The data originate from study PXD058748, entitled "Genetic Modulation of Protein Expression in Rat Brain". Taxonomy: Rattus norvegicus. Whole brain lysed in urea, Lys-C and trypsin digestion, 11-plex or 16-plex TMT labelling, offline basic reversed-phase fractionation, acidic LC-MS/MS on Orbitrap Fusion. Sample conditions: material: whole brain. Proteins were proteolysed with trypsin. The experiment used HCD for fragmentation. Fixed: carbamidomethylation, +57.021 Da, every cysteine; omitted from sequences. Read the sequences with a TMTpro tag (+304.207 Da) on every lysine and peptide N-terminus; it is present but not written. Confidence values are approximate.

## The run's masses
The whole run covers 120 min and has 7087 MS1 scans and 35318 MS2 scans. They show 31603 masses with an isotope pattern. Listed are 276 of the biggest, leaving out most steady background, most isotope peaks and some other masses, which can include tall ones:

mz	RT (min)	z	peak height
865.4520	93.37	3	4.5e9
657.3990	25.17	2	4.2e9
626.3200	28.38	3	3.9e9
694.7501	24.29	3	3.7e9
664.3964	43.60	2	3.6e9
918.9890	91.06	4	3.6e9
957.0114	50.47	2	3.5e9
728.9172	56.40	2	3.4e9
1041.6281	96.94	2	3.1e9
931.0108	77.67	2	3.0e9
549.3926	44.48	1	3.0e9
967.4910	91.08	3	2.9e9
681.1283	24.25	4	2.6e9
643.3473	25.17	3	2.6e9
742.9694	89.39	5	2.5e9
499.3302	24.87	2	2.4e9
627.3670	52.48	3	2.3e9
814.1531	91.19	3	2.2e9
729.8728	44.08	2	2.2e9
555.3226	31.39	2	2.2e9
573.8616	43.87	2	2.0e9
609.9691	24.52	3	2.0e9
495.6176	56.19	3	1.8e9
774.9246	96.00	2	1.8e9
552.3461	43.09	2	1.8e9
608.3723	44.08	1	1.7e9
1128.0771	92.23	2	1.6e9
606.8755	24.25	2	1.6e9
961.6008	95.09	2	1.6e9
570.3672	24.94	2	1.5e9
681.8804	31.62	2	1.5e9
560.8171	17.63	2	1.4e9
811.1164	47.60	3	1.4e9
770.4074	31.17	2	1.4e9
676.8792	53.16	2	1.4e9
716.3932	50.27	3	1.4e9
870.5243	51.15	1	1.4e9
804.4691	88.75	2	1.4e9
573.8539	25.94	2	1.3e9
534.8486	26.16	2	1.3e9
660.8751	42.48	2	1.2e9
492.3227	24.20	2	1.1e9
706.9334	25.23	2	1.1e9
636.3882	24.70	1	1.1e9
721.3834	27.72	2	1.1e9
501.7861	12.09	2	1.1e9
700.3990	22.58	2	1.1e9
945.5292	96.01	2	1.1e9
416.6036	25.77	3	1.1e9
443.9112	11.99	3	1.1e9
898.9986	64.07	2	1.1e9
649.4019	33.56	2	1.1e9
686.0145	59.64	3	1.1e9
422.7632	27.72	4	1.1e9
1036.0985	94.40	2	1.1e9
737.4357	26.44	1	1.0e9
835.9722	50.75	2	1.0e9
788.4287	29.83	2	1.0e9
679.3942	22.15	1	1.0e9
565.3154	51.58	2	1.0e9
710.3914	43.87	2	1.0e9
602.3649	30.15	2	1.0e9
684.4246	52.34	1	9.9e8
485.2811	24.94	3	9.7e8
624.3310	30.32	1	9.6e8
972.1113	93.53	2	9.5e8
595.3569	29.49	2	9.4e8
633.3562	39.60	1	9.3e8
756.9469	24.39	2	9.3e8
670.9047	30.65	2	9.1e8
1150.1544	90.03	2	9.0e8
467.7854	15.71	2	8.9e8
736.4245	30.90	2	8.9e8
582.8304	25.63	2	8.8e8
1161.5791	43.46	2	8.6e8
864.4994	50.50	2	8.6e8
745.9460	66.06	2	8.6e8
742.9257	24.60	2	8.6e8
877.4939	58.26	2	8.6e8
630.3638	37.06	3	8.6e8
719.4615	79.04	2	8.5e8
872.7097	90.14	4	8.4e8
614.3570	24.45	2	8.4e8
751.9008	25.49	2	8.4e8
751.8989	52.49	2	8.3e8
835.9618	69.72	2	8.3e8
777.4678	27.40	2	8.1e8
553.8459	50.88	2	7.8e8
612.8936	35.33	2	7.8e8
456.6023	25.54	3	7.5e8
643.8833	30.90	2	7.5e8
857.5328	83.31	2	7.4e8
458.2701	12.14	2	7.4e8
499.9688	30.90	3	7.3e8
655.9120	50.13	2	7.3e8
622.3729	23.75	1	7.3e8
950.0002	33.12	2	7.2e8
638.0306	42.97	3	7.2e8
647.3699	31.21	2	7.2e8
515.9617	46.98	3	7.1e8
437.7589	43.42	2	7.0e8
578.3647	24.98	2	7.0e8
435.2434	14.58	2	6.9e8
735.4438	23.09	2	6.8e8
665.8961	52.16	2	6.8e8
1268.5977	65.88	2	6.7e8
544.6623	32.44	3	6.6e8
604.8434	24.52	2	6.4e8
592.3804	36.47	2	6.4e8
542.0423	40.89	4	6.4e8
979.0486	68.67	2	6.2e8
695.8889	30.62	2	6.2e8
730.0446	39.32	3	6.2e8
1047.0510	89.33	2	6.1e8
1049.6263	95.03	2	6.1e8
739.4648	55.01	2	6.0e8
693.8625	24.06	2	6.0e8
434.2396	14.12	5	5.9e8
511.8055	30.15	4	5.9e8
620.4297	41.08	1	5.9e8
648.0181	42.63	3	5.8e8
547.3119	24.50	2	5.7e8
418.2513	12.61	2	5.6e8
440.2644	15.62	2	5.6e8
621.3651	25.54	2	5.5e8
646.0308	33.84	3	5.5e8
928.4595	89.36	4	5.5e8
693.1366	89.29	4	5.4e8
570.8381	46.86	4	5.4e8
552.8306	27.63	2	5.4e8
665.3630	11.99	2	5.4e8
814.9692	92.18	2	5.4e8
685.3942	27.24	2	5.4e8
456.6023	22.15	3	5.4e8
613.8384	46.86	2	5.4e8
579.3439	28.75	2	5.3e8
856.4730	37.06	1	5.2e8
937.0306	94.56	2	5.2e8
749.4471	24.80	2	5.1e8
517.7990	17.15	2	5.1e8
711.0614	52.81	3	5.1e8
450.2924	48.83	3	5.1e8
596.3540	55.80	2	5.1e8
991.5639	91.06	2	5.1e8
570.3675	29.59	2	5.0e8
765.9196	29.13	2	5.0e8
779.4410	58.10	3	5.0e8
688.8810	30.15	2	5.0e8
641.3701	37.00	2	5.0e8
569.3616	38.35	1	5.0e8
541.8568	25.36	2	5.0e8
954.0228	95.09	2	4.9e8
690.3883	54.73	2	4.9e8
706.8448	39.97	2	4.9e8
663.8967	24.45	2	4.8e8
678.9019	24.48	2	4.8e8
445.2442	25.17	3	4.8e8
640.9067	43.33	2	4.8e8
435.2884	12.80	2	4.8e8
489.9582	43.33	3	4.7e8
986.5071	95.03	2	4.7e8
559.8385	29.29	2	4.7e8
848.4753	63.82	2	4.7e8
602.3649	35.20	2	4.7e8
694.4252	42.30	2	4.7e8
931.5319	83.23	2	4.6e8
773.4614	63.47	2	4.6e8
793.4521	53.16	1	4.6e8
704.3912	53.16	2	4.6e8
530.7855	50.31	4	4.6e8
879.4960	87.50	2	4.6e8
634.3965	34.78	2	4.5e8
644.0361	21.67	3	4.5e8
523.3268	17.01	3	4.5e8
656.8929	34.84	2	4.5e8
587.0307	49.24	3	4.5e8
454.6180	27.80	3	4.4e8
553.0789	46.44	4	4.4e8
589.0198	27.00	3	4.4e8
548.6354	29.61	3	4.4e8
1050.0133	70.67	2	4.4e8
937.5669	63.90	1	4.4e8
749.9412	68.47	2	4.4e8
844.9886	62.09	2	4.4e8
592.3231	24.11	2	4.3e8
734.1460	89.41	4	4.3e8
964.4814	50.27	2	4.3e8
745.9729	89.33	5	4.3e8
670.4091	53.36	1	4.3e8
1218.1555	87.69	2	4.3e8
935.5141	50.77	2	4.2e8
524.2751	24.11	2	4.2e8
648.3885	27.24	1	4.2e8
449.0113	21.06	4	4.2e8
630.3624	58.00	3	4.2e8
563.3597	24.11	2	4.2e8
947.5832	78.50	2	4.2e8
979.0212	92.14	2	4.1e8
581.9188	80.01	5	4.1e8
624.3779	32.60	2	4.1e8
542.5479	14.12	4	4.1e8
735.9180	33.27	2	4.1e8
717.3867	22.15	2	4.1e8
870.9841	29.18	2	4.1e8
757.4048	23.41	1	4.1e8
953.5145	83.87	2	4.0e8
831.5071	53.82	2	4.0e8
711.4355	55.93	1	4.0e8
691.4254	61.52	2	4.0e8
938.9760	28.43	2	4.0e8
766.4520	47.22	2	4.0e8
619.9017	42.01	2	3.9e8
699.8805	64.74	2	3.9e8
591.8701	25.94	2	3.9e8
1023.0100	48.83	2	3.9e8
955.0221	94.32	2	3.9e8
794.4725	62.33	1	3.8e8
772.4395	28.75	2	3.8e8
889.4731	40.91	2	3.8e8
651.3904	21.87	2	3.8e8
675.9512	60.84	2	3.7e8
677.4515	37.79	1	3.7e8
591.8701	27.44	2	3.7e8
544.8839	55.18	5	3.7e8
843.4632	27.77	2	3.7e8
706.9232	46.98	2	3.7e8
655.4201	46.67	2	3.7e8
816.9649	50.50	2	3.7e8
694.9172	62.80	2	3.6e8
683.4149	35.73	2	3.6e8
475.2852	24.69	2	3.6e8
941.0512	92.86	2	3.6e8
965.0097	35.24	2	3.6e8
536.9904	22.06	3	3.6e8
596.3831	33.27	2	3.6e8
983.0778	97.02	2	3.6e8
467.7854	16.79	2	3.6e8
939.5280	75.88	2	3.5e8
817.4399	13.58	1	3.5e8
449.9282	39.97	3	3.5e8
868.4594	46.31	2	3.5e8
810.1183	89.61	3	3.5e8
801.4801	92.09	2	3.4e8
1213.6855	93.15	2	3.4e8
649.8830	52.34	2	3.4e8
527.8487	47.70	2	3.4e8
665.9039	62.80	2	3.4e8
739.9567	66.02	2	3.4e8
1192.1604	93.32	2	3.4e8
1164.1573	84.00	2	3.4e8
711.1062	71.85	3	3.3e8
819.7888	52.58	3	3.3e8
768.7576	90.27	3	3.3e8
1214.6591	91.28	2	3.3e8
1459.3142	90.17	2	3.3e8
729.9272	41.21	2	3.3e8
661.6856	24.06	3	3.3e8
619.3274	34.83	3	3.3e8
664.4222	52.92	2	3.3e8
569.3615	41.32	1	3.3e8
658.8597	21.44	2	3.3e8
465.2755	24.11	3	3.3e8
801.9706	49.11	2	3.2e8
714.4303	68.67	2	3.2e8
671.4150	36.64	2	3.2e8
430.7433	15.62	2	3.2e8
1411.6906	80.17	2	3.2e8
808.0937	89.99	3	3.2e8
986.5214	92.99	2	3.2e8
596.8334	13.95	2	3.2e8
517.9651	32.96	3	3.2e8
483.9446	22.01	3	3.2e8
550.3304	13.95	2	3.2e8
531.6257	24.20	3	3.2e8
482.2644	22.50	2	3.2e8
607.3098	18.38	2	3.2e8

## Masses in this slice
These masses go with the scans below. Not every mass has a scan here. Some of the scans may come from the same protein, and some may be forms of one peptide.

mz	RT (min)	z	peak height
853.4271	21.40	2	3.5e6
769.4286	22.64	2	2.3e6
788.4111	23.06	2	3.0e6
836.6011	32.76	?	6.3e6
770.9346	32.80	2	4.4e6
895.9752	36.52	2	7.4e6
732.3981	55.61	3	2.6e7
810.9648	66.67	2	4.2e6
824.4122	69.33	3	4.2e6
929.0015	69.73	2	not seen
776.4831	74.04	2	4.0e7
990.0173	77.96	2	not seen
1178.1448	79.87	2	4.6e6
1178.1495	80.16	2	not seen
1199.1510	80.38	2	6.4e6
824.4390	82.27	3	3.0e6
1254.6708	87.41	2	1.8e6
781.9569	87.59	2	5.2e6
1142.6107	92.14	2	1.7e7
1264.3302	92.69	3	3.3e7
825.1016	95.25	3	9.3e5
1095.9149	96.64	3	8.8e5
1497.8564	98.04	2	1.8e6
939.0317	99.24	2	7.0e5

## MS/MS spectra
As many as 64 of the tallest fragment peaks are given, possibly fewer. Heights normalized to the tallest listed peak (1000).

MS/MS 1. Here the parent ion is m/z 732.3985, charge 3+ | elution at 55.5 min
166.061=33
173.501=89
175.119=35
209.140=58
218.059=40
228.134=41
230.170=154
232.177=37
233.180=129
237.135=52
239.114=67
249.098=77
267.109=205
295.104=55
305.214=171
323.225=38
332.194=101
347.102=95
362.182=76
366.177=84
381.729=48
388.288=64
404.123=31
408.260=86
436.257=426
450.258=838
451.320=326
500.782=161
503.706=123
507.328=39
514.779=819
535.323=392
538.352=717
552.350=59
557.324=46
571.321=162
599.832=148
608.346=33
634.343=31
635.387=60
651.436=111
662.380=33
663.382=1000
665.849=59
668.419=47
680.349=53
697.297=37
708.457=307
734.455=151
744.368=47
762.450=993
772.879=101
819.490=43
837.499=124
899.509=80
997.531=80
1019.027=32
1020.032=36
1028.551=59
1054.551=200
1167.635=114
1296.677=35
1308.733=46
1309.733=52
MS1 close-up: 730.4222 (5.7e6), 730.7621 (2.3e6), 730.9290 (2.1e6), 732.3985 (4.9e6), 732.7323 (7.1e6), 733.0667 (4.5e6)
Assignment: MVQVHELGCEGISK [confident]
From: Protein transport protein SEC23 (Sec23a, F7F6X6)
Fragment assignments: int VH-CO (209.14), int GC (218.06), int VQ (228.13), int VH (237.14), int HE-CO (239.11), int HE-H2O (249.10), int HE (267.11), tag ion (305.21), int GCE (347.10), int VHE (366.18), int GCEG (404.12), a1 (408.26), b1 (436.26), b5²⁺ (450.26), y1 (451.32), a2 (507.33), b6²⁺ (514.78), b2 (535.32), y2 (538.35), b7²⁺ (571.32), b8²⁺ (599.83), a3 (635.39), y3 (651.44), b3 (663.38), y4 (708.46), a4 (734.46), b10²⁺ (744.37), b4 (762.45), b11²⁺ (772.88), y5-H2O (819.49), y5 (837.50), b5 (899.51), y6 (997.53), b6 (1028.55), y7 (1054.55), y8 (1167.64), y9 (1296.68)

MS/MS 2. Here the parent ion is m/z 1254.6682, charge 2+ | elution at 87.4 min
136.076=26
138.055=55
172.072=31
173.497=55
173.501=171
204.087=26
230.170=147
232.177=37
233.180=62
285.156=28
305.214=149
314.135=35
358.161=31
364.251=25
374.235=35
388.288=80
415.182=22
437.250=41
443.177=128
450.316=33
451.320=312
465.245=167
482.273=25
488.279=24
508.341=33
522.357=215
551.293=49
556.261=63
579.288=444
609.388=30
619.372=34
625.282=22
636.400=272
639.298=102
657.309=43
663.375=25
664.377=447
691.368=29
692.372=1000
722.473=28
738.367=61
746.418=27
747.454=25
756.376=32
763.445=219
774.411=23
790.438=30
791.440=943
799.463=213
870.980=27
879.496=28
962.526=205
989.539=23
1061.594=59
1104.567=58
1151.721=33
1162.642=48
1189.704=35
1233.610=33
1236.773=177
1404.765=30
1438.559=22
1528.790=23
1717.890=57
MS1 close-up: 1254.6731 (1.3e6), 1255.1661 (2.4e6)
Assignment: CNLVPTDEITVYYNAK [confident]
From: Isoleucine--tRNA ligase, cytoplasmic (Iars1, F1LS86)
Fragment assignments: immonium Y (136.08), tag ion (305.21), int PTD (314.14), int DEI (358.16), a1 (437.25), int PTDE (443.18), y1 (451.32), b1 (465.25), y2 (522.36), a2 (551.29), int PTDEI (556.26), b2 (579.29), y3-NH3 (619.37), y3 (636.40), int PTDEIT (657.31), a3 (664.38), b3 (692.37), a4 (763.45), b4-NH3 (774.41), b4 (791.44), y4 (799.46), y5 (962.53), b6 (989.54), y6 (1061.59), b7 (1104.57), y7 (1162.64), b8 (1233.61), y9 (1404.77), b11-H2O (1528.79), y12 (1717.89)

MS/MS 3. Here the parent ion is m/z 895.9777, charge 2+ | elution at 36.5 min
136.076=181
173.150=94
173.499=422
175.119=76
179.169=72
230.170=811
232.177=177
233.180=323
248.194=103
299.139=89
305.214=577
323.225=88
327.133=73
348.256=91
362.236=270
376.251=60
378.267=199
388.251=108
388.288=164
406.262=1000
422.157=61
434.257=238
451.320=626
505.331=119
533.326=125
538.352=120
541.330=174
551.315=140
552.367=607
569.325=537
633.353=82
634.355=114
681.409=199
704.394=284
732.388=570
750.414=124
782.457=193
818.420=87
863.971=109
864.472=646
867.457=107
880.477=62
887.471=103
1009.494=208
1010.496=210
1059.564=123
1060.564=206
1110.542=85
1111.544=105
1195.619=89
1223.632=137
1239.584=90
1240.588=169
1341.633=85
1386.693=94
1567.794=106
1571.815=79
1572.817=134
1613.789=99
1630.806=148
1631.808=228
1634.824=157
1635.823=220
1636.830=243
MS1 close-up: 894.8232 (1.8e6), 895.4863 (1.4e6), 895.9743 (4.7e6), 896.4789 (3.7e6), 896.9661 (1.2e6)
Assignment: TYYYNTETK [confident]
From: Pre-mRNA processing factor 40 homolog A (Prpf40a, A0A8I5ZVY5)
Fragment assignments: immonium Y (136.08), tag ion (305.21), a1 (378.27), b1 (406.26), y1 (451.32), a2 (541.33), b2-H2O (551.32), y2 (552.37), b2 (569.33), y3 (681.41), a3 (704.39), b3 (732.39), y4 (782.46), precursor-NH3²⁺ (887.47), b5 (1009.49), b5 isotope (1010.50), y6 (1059.56), b6 (1110.54), b6 isotope (1111.54), b7 (1239.58)

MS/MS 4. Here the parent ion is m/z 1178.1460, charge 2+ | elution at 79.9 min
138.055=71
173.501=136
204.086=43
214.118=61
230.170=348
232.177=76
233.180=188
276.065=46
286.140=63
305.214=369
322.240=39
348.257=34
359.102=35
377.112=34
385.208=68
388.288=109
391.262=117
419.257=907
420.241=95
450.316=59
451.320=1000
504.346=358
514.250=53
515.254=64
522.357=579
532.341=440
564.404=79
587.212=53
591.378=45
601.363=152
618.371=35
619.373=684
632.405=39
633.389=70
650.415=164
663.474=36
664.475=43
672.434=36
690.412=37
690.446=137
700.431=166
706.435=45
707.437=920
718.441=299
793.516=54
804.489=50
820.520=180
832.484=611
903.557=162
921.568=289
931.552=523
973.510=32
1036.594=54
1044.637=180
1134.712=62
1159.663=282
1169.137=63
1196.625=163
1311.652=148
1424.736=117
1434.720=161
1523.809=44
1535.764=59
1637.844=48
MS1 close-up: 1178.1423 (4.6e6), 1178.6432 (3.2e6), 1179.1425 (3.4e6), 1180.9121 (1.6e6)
Assignment: NISVNVLDCDTIGQAK [confident]
From: Plexin C1 (Plxnc1, A0A8I5ZKT8)
Fragment assignments: int VN (214.12), int DC (276.07), tag ion (305.21), int CDT-H2O (359.10), int CDT (377.11), a1 (391.26), b1 (419.26), y1 (451.32), a2 (504.35), y2 (522.36), b2 (532.34), a3 (591.38), b3-H2O (601.36), b3 (619.37), y3-H2O (632.41), y3-NH3 (633.39), y3 (650.42), y4-NH3 (690.41), a4 (690.45), b4-H2O (700.43), y4 (707.44), b4 (718.44), a5 (804.49), y5 (820.52), b5 (832.48), y6-H2O (903.56), y6 (921.57), b6 (931.55), y7 (1036.59), b7 (1044.64), b8 (1159.66), precursor-H2O²⁺ (1169.14), y8 (1196.63), y9 (1311.65), y10 (1424.74), b10 (1434.72), y11 (1523.81), b11 (1535.76), y12 (1637.84)

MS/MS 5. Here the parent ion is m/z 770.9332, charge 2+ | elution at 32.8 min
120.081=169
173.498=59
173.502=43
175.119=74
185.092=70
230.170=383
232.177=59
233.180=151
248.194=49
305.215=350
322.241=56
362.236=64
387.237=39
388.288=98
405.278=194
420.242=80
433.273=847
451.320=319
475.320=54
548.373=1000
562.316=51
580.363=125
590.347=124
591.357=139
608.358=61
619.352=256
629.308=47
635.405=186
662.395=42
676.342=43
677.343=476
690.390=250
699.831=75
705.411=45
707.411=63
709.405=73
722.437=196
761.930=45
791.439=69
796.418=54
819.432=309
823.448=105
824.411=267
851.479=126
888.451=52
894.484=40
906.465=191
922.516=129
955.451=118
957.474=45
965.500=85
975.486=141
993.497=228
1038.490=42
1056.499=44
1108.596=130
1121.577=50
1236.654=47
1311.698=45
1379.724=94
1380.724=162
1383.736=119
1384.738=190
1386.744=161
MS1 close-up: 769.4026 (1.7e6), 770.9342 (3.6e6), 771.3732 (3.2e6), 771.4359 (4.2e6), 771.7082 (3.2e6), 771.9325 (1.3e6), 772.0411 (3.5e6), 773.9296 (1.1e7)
Assignment: QWAESSPK [confident]
From: Tensin 3 (Tns3, A0A8I6A502)
Fragment assignments: int SP (185.09), tag ion (305.22), a1 (405.28), b1 (433.27), y1 (451.32), y2 (548.37), a2 (591.36), b2 (619.35), y3 (635.41), a3 (662.40), b3 (690.39), y4-NH3 (705.41), y4 (722.44), precursor-H2O²⁺ (761.93), a4 (791.44), b4 (819.43), y5 (851.48), b5-H2O (888.45), b5 (906.47), y6 (922.52), a6 (965.50), b6-H2O (975.49), b6 (993.50), y7 (1108.60)

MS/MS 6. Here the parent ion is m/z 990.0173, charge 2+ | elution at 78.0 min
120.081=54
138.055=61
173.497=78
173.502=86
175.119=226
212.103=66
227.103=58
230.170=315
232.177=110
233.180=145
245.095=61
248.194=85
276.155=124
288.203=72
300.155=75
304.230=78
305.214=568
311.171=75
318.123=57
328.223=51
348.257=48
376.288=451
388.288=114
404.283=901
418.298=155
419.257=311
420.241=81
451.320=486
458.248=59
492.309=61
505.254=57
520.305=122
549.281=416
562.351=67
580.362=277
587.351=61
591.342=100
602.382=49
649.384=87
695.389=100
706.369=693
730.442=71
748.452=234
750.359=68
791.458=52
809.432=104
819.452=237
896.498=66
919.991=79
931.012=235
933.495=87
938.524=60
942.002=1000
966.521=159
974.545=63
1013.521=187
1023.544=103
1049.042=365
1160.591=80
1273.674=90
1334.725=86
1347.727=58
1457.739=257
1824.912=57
Assignment: NTADLFGFNDEK [confident]
From: RCG47996, isoform CRA_a (Ppp6r3, A6HYL0)
Fragment assignments: immonium F (120.08), int ADL (300.16), tag ion (305.21), b1 (419.26), y1 (451.32), a2 (492.31), b2 (520.31), y2-H2O (562.35), y2 (580.36), b3 (591.34), y3 (695.39), b4 (706.37), a5 (791.46), y4 (809.43), b5 (819.45), a6 (938.52), b6 (966.52), y6 (1013.52), b7 (1023.54), y7 (1160.59), y8 (1273.67)

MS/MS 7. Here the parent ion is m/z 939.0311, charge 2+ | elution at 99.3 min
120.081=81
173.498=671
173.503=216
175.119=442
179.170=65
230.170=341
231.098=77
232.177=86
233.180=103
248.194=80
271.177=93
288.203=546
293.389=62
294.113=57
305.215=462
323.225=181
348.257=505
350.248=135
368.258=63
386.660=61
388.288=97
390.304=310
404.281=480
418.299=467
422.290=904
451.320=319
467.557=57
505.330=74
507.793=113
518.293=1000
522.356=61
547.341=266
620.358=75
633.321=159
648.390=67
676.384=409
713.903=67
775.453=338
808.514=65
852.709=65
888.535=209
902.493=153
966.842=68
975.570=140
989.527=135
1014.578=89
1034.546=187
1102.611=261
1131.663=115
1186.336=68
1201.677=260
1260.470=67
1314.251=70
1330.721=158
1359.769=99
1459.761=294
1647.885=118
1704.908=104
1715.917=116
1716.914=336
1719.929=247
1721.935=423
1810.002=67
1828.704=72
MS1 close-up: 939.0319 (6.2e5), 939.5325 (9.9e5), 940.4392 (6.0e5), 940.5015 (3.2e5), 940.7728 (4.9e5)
Assignment: IEEVLSGVLDTELR [confident]
From: Protein SON (Son, F1MAQ7)
Fragment assignments: y1 (175.12), int TE (231.10), y2-NH3 (271.18), y2 (288.20), tag ion (305.22), a1 (390.30), b1 (418.30), y4 (518.29), b2 (547.34), y5 (633.32), a3 (648.39), b3 (676.38), b4 (775.45), b5 (888.54), y8 (902.49), b6 (975.57), y9 (989.53), b7-H2O (1014.58), y10 (1102.61), b8 (1131.66), y11 (1201.68), y12 (1330.72), b10 (1359.77), y13 (1459.76)

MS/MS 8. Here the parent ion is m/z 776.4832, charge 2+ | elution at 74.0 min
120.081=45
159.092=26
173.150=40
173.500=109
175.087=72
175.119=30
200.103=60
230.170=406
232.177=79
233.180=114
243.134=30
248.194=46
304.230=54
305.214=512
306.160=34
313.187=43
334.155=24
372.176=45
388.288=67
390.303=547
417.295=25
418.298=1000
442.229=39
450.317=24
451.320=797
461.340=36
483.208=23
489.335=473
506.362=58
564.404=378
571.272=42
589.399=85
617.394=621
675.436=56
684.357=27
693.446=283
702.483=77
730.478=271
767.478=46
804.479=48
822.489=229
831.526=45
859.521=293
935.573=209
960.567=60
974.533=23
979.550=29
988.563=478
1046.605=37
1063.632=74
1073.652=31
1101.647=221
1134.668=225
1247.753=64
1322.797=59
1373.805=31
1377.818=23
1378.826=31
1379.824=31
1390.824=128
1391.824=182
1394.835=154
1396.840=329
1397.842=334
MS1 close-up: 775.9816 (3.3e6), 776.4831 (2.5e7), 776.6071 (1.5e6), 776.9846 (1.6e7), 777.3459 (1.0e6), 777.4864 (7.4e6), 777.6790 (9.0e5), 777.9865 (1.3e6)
Assignment: IAQLEEIK [confident]
From: ATP synthase peripheral stalk subunit b, mitochondrial (Atp5pb, P19511)
Fragment assignments: int AQ (200.10), int LE (243.13), tag ion (305.21), int AQL (313.19), int LEE (372.18), a1 (390.30), b1 (418.30), int AQLE (442.23), y1 (451.32), a2 (461.34), b2 (489.34), y2 (564.40), a3 (589.40), b3 (617.39), y3-H2O (675.44), y3 (693.45), a4 (702.48), b4 (730.48), precursor-H2O²⁺ (767.48), y4-H2O (804.48), y4 (822.49), a5 (831.53), b5 (859.52), y5 (935.57), a6 (960.57), b6 (988.56), y6-NH3 (1046.61), y6 (1063.63), a7 (1073.65), b7 (1101.65), y7 (1134.67)

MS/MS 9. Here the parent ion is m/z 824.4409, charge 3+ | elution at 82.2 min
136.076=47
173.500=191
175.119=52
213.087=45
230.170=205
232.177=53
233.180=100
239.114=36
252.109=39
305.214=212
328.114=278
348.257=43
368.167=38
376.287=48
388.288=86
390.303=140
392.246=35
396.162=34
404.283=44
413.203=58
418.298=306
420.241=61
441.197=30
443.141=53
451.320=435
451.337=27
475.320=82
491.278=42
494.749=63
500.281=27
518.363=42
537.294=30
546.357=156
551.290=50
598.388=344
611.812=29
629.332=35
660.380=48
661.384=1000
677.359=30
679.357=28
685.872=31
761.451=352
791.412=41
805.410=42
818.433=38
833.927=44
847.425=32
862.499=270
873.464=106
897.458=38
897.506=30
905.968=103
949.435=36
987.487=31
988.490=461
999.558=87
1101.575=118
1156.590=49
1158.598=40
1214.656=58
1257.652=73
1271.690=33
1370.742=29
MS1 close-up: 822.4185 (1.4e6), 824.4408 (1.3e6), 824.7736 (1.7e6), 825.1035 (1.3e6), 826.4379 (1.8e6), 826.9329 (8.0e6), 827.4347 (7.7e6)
Assignment: IGADPDDILGSNHTYFK [confident]
From: Voltage-gated potassium channel KCNC3 (Kcnc3, Q01956)
Fragment assignments: immonium Y (136.08), int DP (213.09), int HT (239.11), int NH (252.11), tag ion (305.21), int DPD (328.11), a1 (390.30), int GSNH (396.16), b1 (418.30), int PDDI (441.20), int DPDD (443.14), y1 (451.32), b2 (475.32), y5-H2O²⁺ (491.28), y5²⁺ (500.28), a3 (518.36), b3 (546.36), y2 (598.39), y8²⁺ (629.33), b4 (661.38), y9-NH3²⁺ (677.36), y9²⁺ (685.87), y3 (761.45), y11-NH3²⁺ (791.41), b13²⁺ (805.41), precursor-H2O³⁺ (818.43), b14-NH3²⁺ (847.43), y4 (862.50), b6 (873.46), y13-NH3²⁺ (897.46), y13²⁺ (905.97), b7 (988.49), y5 (999.56), b8 (1101.58), b9 (1214.66), y8 (1257.65), b10 (1271.69), y9 (1370.74)

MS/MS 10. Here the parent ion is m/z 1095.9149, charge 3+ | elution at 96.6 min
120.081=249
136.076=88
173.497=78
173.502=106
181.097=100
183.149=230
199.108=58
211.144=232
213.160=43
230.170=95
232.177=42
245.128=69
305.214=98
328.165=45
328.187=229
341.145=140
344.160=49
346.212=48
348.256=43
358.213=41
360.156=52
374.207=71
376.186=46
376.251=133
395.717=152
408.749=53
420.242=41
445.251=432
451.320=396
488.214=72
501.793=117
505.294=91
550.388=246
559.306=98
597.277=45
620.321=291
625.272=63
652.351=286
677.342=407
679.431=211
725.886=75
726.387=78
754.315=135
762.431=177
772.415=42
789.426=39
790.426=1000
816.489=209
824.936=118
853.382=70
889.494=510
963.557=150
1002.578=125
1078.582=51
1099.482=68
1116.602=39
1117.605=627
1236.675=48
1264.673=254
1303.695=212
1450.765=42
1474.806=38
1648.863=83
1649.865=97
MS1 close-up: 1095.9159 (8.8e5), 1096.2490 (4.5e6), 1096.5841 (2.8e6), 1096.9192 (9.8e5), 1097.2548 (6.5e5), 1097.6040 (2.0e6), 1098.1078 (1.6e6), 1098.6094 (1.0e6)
Assignment: AEDGIVLDFPLYPTFPQDFHEVK [confident]
From: Phenazine biosynthesis-like domain-containing protein (Pbld, Q68G31)
Fragment assignments: immonium F (120.08), immonium Y (136.08), int PT-H2O (181.10), int PL-CO (183.15), int PT (199.11), int PL (211.14), int IV (213.16), int FP (245.13), tag ion (305.21), int VLD (328.19), int PQD (341.15), a1 (348.26), int FPL (358.21), int DFP (360.16), int PLY (374.21), int LDF (376.19), b1 (376.25), y4²⁺ (408.75), y1 (451.32), int FPQD (488.21), b2 (505.29), y2 (550.39), b3 (620.32), int PQDFH (625.27), y8²⁺ (652.35), b4 (677.34), y3 (679.43), y9²⁺ (725.89), y9²⁺ isotope (726.39), int PQDFHE (754.32), a5 (762.43), b5-H2O (772.42), b5 (790.43), y4 (816.49), y11²⁺ (824.94), b6 (889.49), y5 (963.56), b7 (1002.58), y6 (1078.58), b8 (1117.61), a9 (1236.68), b9 (1264.67), y8 (1303.70), y9 (1450.77), b11 (1474.81), y11 (1648.86), y11 isotope (1649.87)

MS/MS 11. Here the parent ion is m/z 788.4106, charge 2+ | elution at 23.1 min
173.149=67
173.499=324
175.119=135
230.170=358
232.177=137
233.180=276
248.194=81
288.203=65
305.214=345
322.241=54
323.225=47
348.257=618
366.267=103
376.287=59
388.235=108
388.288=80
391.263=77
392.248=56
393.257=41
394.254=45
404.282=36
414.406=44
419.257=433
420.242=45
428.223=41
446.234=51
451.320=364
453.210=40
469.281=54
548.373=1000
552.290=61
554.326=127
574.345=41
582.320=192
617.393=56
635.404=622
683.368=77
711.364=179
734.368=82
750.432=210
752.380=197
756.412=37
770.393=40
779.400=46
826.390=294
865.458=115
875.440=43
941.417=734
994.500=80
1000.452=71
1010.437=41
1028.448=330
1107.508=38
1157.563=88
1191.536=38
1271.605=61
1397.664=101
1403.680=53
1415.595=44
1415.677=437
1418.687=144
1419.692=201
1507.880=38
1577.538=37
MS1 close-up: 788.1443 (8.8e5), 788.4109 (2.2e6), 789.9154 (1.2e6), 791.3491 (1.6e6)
Assignment: NYEDDSPK [confident]
From: Coagulation factor V (F5, A0A0G2K3W2)
Fragment assignments: tag ion (305.21), a1 (391.26), b1 (419.26), y1 (451.32), y2 (548.37), a2 (554.33), b2 (582.32), y3-H2O (617.39), y3 (635.40), a3 (683.37), b3 (711.36), y4 (750.43), precursor-H2O²⁺ (779.40), b4 (826.39), y5 (865.46), b5 (941.42), y6 (994.50), a6 (1000.45), b6-H2O (1010.44), b6 (1028.45), y7 (1157.56)

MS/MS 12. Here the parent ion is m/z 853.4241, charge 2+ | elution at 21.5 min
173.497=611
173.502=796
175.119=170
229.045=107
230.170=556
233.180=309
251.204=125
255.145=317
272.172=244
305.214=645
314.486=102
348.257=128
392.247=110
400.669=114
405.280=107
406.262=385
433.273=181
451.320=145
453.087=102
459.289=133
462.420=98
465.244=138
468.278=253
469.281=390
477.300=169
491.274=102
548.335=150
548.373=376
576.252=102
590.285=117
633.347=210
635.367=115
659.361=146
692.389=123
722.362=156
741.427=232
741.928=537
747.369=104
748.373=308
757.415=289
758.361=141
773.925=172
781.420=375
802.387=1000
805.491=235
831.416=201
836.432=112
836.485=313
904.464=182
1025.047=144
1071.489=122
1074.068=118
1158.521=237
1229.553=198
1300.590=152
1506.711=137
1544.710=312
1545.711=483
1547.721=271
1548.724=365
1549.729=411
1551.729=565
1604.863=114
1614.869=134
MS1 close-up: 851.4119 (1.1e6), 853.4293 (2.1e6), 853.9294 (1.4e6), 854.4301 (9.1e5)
Assignment: TAASGPDSMGGPTPR [confident]
From: Protein YIF1 (Yif1a, F7F3S4)
Fragment assignments: y1 (175.12), y2-NH3 (255.15), y2 (272.17), tag ion (305.21), b1 (406.26), b2-H2O (459.29), b2 (477.30), b3 (548.34), b4 (635.37), b5 (692.39), y8 (802.39), b7 (904.46), y11 (1071.49), y12 (1158.52), y13 (1229.55), y14 (1300.59)

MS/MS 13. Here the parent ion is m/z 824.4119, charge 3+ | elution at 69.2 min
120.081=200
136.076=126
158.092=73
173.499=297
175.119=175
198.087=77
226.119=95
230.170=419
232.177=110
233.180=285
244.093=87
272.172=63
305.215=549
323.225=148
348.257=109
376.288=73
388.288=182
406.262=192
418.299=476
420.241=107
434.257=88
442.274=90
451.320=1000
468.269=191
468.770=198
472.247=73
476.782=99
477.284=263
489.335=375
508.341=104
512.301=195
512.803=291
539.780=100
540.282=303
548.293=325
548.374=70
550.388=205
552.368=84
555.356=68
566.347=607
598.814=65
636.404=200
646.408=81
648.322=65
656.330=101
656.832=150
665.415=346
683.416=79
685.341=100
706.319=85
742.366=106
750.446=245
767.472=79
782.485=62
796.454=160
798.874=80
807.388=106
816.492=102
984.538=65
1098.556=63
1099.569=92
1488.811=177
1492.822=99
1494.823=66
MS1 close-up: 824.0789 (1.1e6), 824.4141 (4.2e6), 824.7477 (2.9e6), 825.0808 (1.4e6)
Assignment: IAFNM[Oxidation]FDTDGNEMVDK [probable]
From: Calcium uptake protein 3, mitochondrial (Micu3, A0A8I6A2H6)
Fragment assignments: immonium F (120.08), tag ion (305.22), b1 (418.30), y1 (451.32), b2 (489.34), y7-H2O²⁺ (539.78), y2 (566.35), b3 (636.40), y3 (665.42), b4 (750.45), y4 (796.45)

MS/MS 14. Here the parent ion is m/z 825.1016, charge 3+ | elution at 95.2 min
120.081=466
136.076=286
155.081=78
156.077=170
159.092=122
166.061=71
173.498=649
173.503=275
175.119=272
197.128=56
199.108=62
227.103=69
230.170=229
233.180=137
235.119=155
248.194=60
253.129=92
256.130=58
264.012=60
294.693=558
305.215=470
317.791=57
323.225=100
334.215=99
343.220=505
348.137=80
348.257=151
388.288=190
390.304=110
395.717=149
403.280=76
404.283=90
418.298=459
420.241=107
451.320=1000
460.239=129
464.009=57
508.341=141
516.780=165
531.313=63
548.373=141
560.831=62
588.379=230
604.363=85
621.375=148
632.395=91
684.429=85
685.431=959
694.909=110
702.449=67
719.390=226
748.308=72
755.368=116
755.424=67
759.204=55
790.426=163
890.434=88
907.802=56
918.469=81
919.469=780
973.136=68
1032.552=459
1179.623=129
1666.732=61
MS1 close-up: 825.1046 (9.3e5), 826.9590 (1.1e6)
Assignment: IGEDAELFMSLYDPHK [confident]
From: Dedicator of cytokinesis 2 (Dock2, A0A8I5ZRT6)
Fragment assignments: immonium F (120.08), immonium Y (136.08), int PH (235.12), y2²⁺ (294.69), tag ion (305.22), y3²⁺ (343.22), a1 (390.30), b1 (418.30), y1 (451.32), y2 (588.38), b3 (604.36), y3 (685.43), b4 (719.39), b5 (790.43), b6 (919.47), b7 (1032.55), b8 (1179.62)

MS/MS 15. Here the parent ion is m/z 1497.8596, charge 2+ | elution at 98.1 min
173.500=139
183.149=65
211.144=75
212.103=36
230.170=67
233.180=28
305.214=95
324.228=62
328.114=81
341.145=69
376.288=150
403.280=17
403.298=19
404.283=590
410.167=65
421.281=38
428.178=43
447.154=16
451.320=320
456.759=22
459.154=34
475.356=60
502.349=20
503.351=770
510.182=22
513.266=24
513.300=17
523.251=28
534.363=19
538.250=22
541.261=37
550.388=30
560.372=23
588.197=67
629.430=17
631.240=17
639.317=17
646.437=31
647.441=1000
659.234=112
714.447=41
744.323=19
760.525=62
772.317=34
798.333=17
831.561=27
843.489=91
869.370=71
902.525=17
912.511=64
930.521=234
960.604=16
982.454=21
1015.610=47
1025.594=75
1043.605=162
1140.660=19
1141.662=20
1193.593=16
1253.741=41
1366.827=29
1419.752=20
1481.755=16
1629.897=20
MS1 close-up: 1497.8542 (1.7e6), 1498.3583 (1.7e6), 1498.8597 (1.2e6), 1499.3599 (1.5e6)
Assignment: VVPNESIPIIPIPDDMEAIPVK [confident]
From: Receptor-type tyrosine-protein phosphatase gamma (Ptprg, F1LP13)
Fragment assignments: int IP-CO (183.15), int IP (211.14), int PN (212.10), tag ion (305.21), int IPI (324.23), int PDD (328.11), int PNE (341.15), a1 (376.29), b1 (404.28), int PIIP (421.28), int PNES (428.18), int DMEA (447.15), y1 (451.32), int PDDM (459.15), a2 (475.36), b2 (503.35), int PIIPI (534.36), int PIPDD (538.25), int PNESI (541.26), y2 (550.39), int PDDME (588.20), y3-H2O (629.43), y3 (647.44), int PDDMEA (659.23), b4 (714.45), y4 (760.53), y5 (831.56), b5 (843.49), a6 (902.53), b6-H2O (912.51), b6 (930.52), y6 (960.60), a7 (1015.61), b7-H2O (1025.59), b7 (1043.61), b8 (1140.66), b8 isotope (1141.66), b9 (1253.74), b10 (1366.83)

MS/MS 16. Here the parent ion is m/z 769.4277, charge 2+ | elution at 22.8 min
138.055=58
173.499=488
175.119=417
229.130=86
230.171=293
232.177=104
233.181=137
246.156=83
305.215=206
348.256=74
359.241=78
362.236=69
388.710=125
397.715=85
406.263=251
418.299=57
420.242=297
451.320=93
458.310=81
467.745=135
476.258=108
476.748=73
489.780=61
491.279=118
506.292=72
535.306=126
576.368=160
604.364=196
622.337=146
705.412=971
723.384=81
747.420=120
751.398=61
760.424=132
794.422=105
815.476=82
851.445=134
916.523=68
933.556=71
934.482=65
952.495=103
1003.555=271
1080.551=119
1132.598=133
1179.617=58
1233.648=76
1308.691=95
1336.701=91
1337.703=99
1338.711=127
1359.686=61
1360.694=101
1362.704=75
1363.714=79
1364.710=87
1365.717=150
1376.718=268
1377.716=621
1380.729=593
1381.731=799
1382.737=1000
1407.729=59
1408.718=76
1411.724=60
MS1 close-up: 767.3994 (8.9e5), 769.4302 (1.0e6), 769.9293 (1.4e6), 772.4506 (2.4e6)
Assignment: TESTAGTQVIAR [confident]
From: Zinc finger protein 385D (Znf385d, Q6AXX3)
Fragment assignments: y1 (175.12), y2-NH3 (229.13), y2 (246.16), tag ion (305.22), y3 (359.24), b1 (406.26), y4 (458.31), b2 (535.31), b3 (622.34), b4 (723.38), precursor-H2O²⁺ (760.42), b5 (794.42), y8 (815.48), b6 (851.45), y9 (916.52), b7-H2O (934.48), b7 (952.50), y10 (1003.56), b8 (1080.55), y11 (1132.60), b9 (1179.62)

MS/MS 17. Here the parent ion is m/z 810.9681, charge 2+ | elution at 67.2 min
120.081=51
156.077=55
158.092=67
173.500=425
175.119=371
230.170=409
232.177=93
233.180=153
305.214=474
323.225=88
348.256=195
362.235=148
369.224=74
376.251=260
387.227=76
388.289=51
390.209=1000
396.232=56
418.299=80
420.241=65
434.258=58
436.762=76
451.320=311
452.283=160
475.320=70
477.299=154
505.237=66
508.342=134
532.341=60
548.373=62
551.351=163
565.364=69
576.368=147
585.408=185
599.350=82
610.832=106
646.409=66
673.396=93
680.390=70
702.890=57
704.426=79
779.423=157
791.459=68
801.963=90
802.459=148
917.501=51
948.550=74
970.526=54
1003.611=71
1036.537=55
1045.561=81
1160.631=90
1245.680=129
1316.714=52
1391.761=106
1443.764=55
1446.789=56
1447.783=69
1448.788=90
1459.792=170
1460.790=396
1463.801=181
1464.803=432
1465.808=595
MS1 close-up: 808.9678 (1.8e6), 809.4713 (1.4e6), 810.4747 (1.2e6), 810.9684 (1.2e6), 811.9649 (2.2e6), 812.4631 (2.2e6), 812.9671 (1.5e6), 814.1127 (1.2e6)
Assignment: ATVQSVLLDSAGR [confident]
From: All-trans-retinol 13,14-reductase (Retsat, Q8VHE9)
Fragment assignments: y1-NH3 (158.09), y1 (175.12), tag ion (305.21), a1 (348.26), b1 (376.25), y4 (390.21), b2 (477.30), y5 (505.24), a3 (548.37), b3 (576.37), b4 (704.43), b5 (791.46), precursor-H2O²⁺ (801.96), precursor-NH3²⁺ (802.46), y9 (917.50), b7 (1003.61), y10 (1045.56), y12 (1245.68)

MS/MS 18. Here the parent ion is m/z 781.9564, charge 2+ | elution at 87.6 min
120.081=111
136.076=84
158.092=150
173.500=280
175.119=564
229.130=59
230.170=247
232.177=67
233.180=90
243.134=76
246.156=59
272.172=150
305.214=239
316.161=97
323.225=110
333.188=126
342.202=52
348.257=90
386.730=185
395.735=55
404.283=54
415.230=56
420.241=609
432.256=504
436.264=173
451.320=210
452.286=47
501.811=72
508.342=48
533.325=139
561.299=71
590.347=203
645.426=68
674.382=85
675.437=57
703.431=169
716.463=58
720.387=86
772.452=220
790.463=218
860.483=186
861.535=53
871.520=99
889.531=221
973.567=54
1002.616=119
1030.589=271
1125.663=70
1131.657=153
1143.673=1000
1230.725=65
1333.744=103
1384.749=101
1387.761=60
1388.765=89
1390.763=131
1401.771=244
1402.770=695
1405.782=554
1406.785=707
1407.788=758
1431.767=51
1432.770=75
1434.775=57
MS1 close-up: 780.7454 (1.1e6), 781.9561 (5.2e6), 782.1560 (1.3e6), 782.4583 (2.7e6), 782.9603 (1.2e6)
Assignment: DLGLSVLEVSAR [confident]
From: Protocadherin gamma subfamily B, 7 (Pcdhgb7, A0A9K3Y786)
Fragment assignments: y1-NH3 (158.09), y1 (175.12), y2-NH3 (229.13), int LE (243.13), y2 (246.16), tag ion (305.21), y3-NH3 (316.16), y3 (333.19), int VLE (342.20), y4-NH3 (415.23), b1 (420.24), y4 (432.26), b2 (533.33), y5 (561.30), b3 (590.35), y6 (674.38), a4 (675.44), b4 (703.43), b5-H2O (772.45), b5 (790.46), y8 (860.48), a6 (861.54), b6-H2O (871.52), b6 (889.53), y9 (973.57), b7 (1002.62), y10 (1030.59), y11-H2O (1125.66), b8 (1131.66), y11 (1143.67), b9 (1230.73)

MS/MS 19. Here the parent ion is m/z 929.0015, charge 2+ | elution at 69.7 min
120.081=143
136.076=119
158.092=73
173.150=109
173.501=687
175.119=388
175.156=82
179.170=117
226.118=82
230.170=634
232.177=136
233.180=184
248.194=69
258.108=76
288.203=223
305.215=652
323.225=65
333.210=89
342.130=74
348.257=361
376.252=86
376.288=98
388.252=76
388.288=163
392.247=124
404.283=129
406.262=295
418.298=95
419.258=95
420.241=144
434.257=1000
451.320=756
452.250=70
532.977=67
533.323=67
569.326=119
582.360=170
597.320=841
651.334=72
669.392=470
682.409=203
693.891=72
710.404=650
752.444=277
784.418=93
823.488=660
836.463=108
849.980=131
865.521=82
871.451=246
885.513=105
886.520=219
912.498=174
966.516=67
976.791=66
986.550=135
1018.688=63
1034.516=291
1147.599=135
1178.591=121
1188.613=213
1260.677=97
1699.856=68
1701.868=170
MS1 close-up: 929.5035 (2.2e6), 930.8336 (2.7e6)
Assignment: EYILYSDSMK [confident]
From: Sorting nexin-30 (Snx30, A0A0G2JUF2)
Fragment assignments: immonium Y (136.08), tag ion (305.22), a1 (406.26), b1 (434.26), y1 (451.32), a2 (569.33), y2 (582.36), b2 (597.32), y3 (669.39), a3 (682.41), b3 (710.40), y4 (784.42), b4 (823.49), y5 (871.45), b5 (986.55), y6 (1034.52), y7 (1147.60), b7 (1188.61), y8 (1260.68)

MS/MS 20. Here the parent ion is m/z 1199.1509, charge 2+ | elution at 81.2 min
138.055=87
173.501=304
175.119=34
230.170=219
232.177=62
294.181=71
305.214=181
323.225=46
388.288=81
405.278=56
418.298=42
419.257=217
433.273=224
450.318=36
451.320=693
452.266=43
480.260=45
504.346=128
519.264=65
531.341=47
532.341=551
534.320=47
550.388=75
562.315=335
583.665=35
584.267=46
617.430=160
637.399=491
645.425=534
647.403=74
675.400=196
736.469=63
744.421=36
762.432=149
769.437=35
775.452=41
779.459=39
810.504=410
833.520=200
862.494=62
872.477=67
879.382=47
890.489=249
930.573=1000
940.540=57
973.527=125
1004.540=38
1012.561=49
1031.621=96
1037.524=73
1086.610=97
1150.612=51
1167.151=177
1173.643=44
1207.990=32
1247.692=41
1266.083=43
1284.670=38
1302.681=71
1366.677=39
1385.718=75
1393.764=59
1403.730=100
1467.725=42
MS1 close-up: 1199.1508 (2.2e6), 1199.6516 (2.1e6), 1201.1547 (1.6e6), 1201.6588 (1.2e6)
Assignment: QELSQM[Oxidation]LSETPPVWK [confident]
From: Calcium uptake protein 3, mitochondrial (Micu3, A0A8I6A2H6)
Fragment assignments: int PPV (294.18), tag ion (305.21), a1 (405.28), b1 (433.27), y1 (451.32), int PPVW (480.26), a2 (534.32), b2 (562.32), y2 (637.40), a3 (647.40), b3 (675.40), y3 (736.47), b4-H2O (744.42), b4 (762.43), y4 (833.52), a5 (862.49), b5-H2O (872.48), b5 (890.49), y5 (930.57), b6-CH4SO (973.53), y6 (1031.62), b6 (1037.52), b7-CH4SO (1086.61), b7 (1150.61), precursor-CH4SO²⁺ (1167.15), b8-CH4SO (1173.64), y8 (1247.69), b9-CH4SO (1302.68), b9 (1366.68), b10-CH4SO (1403.73), b10 (1467.73)
Another precursor seems to contribute: NLIPM[Oxidation]DPNGLSDPYVK, charge 2, m/z 1199.15; its peaks: b2 (532.34), y2 (550.39), b3 (645.43), y4 (810.50), b6 (1004.54), y6 (1012.56), y10 (1393.76)

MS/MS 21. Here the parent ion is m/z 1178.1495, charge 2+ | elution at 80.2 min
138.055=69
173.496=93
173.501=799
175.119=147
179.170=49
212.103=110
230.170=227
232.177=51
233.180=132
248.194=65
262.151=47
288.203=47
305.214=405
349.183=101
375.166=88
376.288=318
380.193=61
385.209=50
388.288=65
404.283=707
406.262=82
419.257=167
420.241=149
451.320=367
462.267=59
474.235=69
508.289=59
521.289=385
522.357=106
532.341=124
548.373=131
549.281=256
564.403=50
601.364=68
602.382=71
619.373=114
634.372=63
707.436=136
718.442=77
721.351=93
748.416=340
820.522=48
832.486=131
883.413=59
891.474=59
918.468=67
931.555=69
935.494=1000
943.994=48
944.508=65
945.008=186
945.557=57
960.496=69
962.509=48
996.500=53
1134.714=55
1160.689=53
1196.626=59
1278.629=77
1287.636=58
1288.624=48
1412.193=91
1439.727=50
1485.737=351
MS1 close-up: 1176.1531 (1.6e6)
The same precursor as scan 4 and at about the same time. Recurring here: scan 4's b4, b5, b6, y1, y2, y4, y5 and y8.
Assignment: NISVNVLDCDTIGQAK [confident]
From: Plexin C1 (Plxnc1, A0A8I5ZKT8)
Fragment assignments: tag ion (305.21), b1 (419.26), y1 (451.32), y2 (522.36), b2 (532.34), b3-H2O (601.36), b3 (619.37), y4 (707.44), b4 (718.44), y5 (820.52), b5 (832.49), b6 (931.56), y8 (1196.63)

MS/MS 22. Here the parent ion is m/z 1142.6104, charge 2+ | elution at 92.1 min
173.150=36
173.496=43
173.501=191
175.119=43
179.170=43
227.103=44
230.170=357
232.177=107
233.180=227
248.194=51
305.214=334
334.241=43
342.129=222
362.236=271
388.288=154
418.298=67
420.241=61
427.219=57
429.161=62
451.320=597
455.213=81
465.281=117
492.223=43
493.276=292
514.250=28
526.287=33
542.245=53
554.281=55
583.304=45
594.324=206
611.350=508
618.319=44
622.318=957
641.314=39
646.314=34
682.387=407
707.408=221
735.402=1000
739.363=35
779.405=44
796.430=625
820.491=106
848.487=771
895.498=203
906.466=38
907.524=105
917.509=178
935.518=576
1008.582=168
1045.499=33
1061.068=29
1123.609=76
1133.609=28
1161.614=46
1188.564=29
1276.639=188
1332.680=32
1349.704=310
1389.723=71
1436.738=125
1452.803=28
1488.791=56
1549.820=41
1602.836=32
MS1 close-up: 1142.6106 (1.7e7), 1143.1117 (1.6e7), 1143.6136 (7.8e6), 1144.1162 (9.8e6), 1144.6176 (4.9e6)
Assignment: GMELLSPEDLVNACK [confident]
From: Vacuolar protein-sorting-associated protein 36 (Vps36, P0C0A2)
Fragment assignments: int PE (227.10), tag ion (305.21), a1 (334.24), int PED (342.13), b1 (362.24), int LSPE (427.22), int SPED (429.16), y1 (451.32), int PEDL (455.21), a2 (465.28), b2 (493.28), int PEDLV (554.28), a3 (594.32), y2 (611.35), y8-NH3²⁺ (618.32), b3 (622.32), y3 (682.39), a4 (707.41), b4 (735.40), y4-NH3 (779.41), y4 (796.43), a5 (820.49), b5 (848.49), y5 (895.50), a6 (907.52), b6-H2O (917.51), b6 (935.52), y6 (1008.58), y7 (1123.61), precursor-H2O²⁺ (1133.61), b8 (1161.61), b9 (1276.64), y9-NH3 (1332.68), y9 (1349.70), b10 (1389.72), y10 (1436.74), b11 (1488.79), y11 (1549.82), b12 (1602.84)

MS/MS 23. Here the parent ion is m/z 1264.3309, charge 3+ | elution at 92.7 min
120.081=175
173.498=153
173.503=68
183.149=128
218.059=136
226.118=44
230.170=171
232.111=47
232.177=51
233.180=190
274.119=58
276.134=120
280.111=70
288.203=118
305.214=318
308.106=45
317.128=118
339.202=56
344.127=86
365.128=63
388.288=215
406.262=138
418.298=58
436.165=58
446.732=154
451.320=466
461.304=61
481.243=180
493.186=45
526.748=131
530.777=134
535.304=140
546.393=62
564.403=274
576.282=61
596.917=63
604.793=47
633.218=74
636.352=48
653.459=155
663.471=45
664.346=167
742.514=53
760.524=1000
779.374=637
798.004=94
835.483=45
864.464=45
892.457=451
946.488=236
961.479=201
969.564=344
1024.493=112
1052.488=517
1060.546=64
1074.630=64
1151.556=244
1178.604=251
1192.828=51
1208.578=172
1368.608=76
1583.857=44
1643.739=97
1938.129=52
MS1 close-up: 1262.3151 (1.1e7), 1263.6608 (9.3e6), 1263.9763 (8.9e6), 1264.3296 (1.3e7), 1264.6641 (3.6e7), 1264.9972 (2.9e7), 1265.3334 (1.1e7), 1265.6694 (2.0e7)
Assignment: TEEDLCVGCFQPIPMDSSDLKPVLK [confident]
From: T-kininogen 1 (Map1, P01048) (or a close relative)
Fragment assignments: immonium F (120.08), int GC (218.06), int QP (226.12), int FQ (276.13), int CF-CO (280.11), tag ion (305.21), int CF (308.11), int CVG (317.13), int QPI (339.20), int PMD (344.13), int GCF (365.13), b1 (406.26), int CFQ (436.17), y1 (451.32), int GCFQ (493.19), b2 (535.30), y2-H2O (546.39), y2 (564.40), y5²⁺ (596.92), int PMDSSD (633.22), a3 (636.35), y6²⁺ (653.46), y3 (663.47), b3 (664.35), y4-H2O (742.51), y4 (760.52), b4 (779.37), y9²⁺ (798.00), a5 (864.46), b5 (892.46), y12²⁺ (969.56), a6 (1024.49), b6 (1052.49), y14²⁺ (1074.63), b7 (1151.56), y5 (1192.83), b8 (1208.58), b9 (1368.61), b11 (1643.74), y12 (1938.13)

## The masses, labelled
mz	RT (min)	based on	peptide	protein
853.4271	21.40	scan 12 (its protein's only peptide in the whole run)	TAASGPDSMGGPTPR	Yif1a (rests on one peptide)
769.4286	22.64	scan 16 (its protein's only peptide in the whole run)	TESTAGTQVIAR	Znf385d (rests on one peptide)
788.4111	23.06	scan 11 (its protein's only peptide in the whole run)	NYEDDSPK	Coagulation factor V (A0A0G2K3W2) (rests on one peptide)
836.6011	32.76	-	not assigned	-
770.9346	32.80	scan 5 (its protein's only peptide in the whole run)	QWAESSPK	Tns3 (rests on one peptide)
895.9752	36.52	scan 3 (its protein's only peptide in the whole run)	TYYYNTETK	Prpf40a (rests on one peptide)
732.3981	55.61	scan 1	MVQVHELGCEGISK	Sec23a
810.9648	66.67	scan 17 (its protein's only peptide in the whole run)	ATVQSVLLDSAGR	Retsat (rests on one peptide)
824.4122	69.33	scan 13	IAFNM[Oxidation]FDTDGNEMVDK	Micu3
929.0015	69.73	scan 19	EYILYSDSMK	Snx30
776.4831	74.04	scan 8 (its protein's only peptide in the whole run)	IAQLEEIK	Atp5pb (rests on one peptide)
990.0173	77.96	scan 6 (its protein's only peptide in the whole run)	NTADLFGFNDEK	Ppp6r3 (rests on one peptide)
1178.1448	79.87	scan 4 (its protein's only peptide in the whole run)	NISVNVLDCDTIGQAK	Plxnc1 (rests on one peptide)
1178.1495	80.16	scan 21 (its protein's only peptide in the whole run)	NISVNVLDCDTIGQAK	Plxnc1 (rests on one peptide)
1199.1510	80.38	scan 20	QELSQM[Oxidation]LSETPPVWK	Micu3
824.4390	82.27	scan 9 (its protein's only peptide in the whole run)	IGADPDDILGSNHTYFK	Kcnc3 (rests on one peptide)
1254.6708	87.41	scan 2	CNLVPTDEITVYYNAK	Iars1
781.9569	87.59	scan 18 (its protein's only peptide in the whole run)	DLGLSVLEVSAR	Pcdhgb7 (rests on one peptide)
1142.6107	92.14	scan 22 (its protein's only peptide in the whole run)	GMELLSPEDLVNACK	Vps36 (rests on one peptide)
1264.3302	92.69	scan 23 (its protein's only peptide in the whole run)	TEEDLCVGCFQPIPMDSSDLKPVLK	Map1 (or a close relative) (rests on one peptide)
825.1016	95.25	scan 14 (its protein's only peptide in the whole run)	IGEDAELFMSLYDPHK	Dock2 (rests on one peptide)
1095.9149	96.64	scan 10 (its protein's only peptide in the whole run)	AEDGIVLDFPLYPTFPQDFHEVK	Pbld (rests on one peptide)
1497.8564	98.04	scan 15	VVPNESIPIIPIPDDMEAIPVK	Ptprg
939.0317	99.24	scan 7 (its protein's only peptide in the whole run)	IEEVLSGVLDTELR	Son (rests on one peptide)

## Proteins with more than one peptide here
- Scans 13 and 20: 2 peptides of Calcium uptake protein 3, mitochondrial (Micu3, A0A8I6A2H6). These scans cover residues 182-196 and 232-247 of its 523 residues.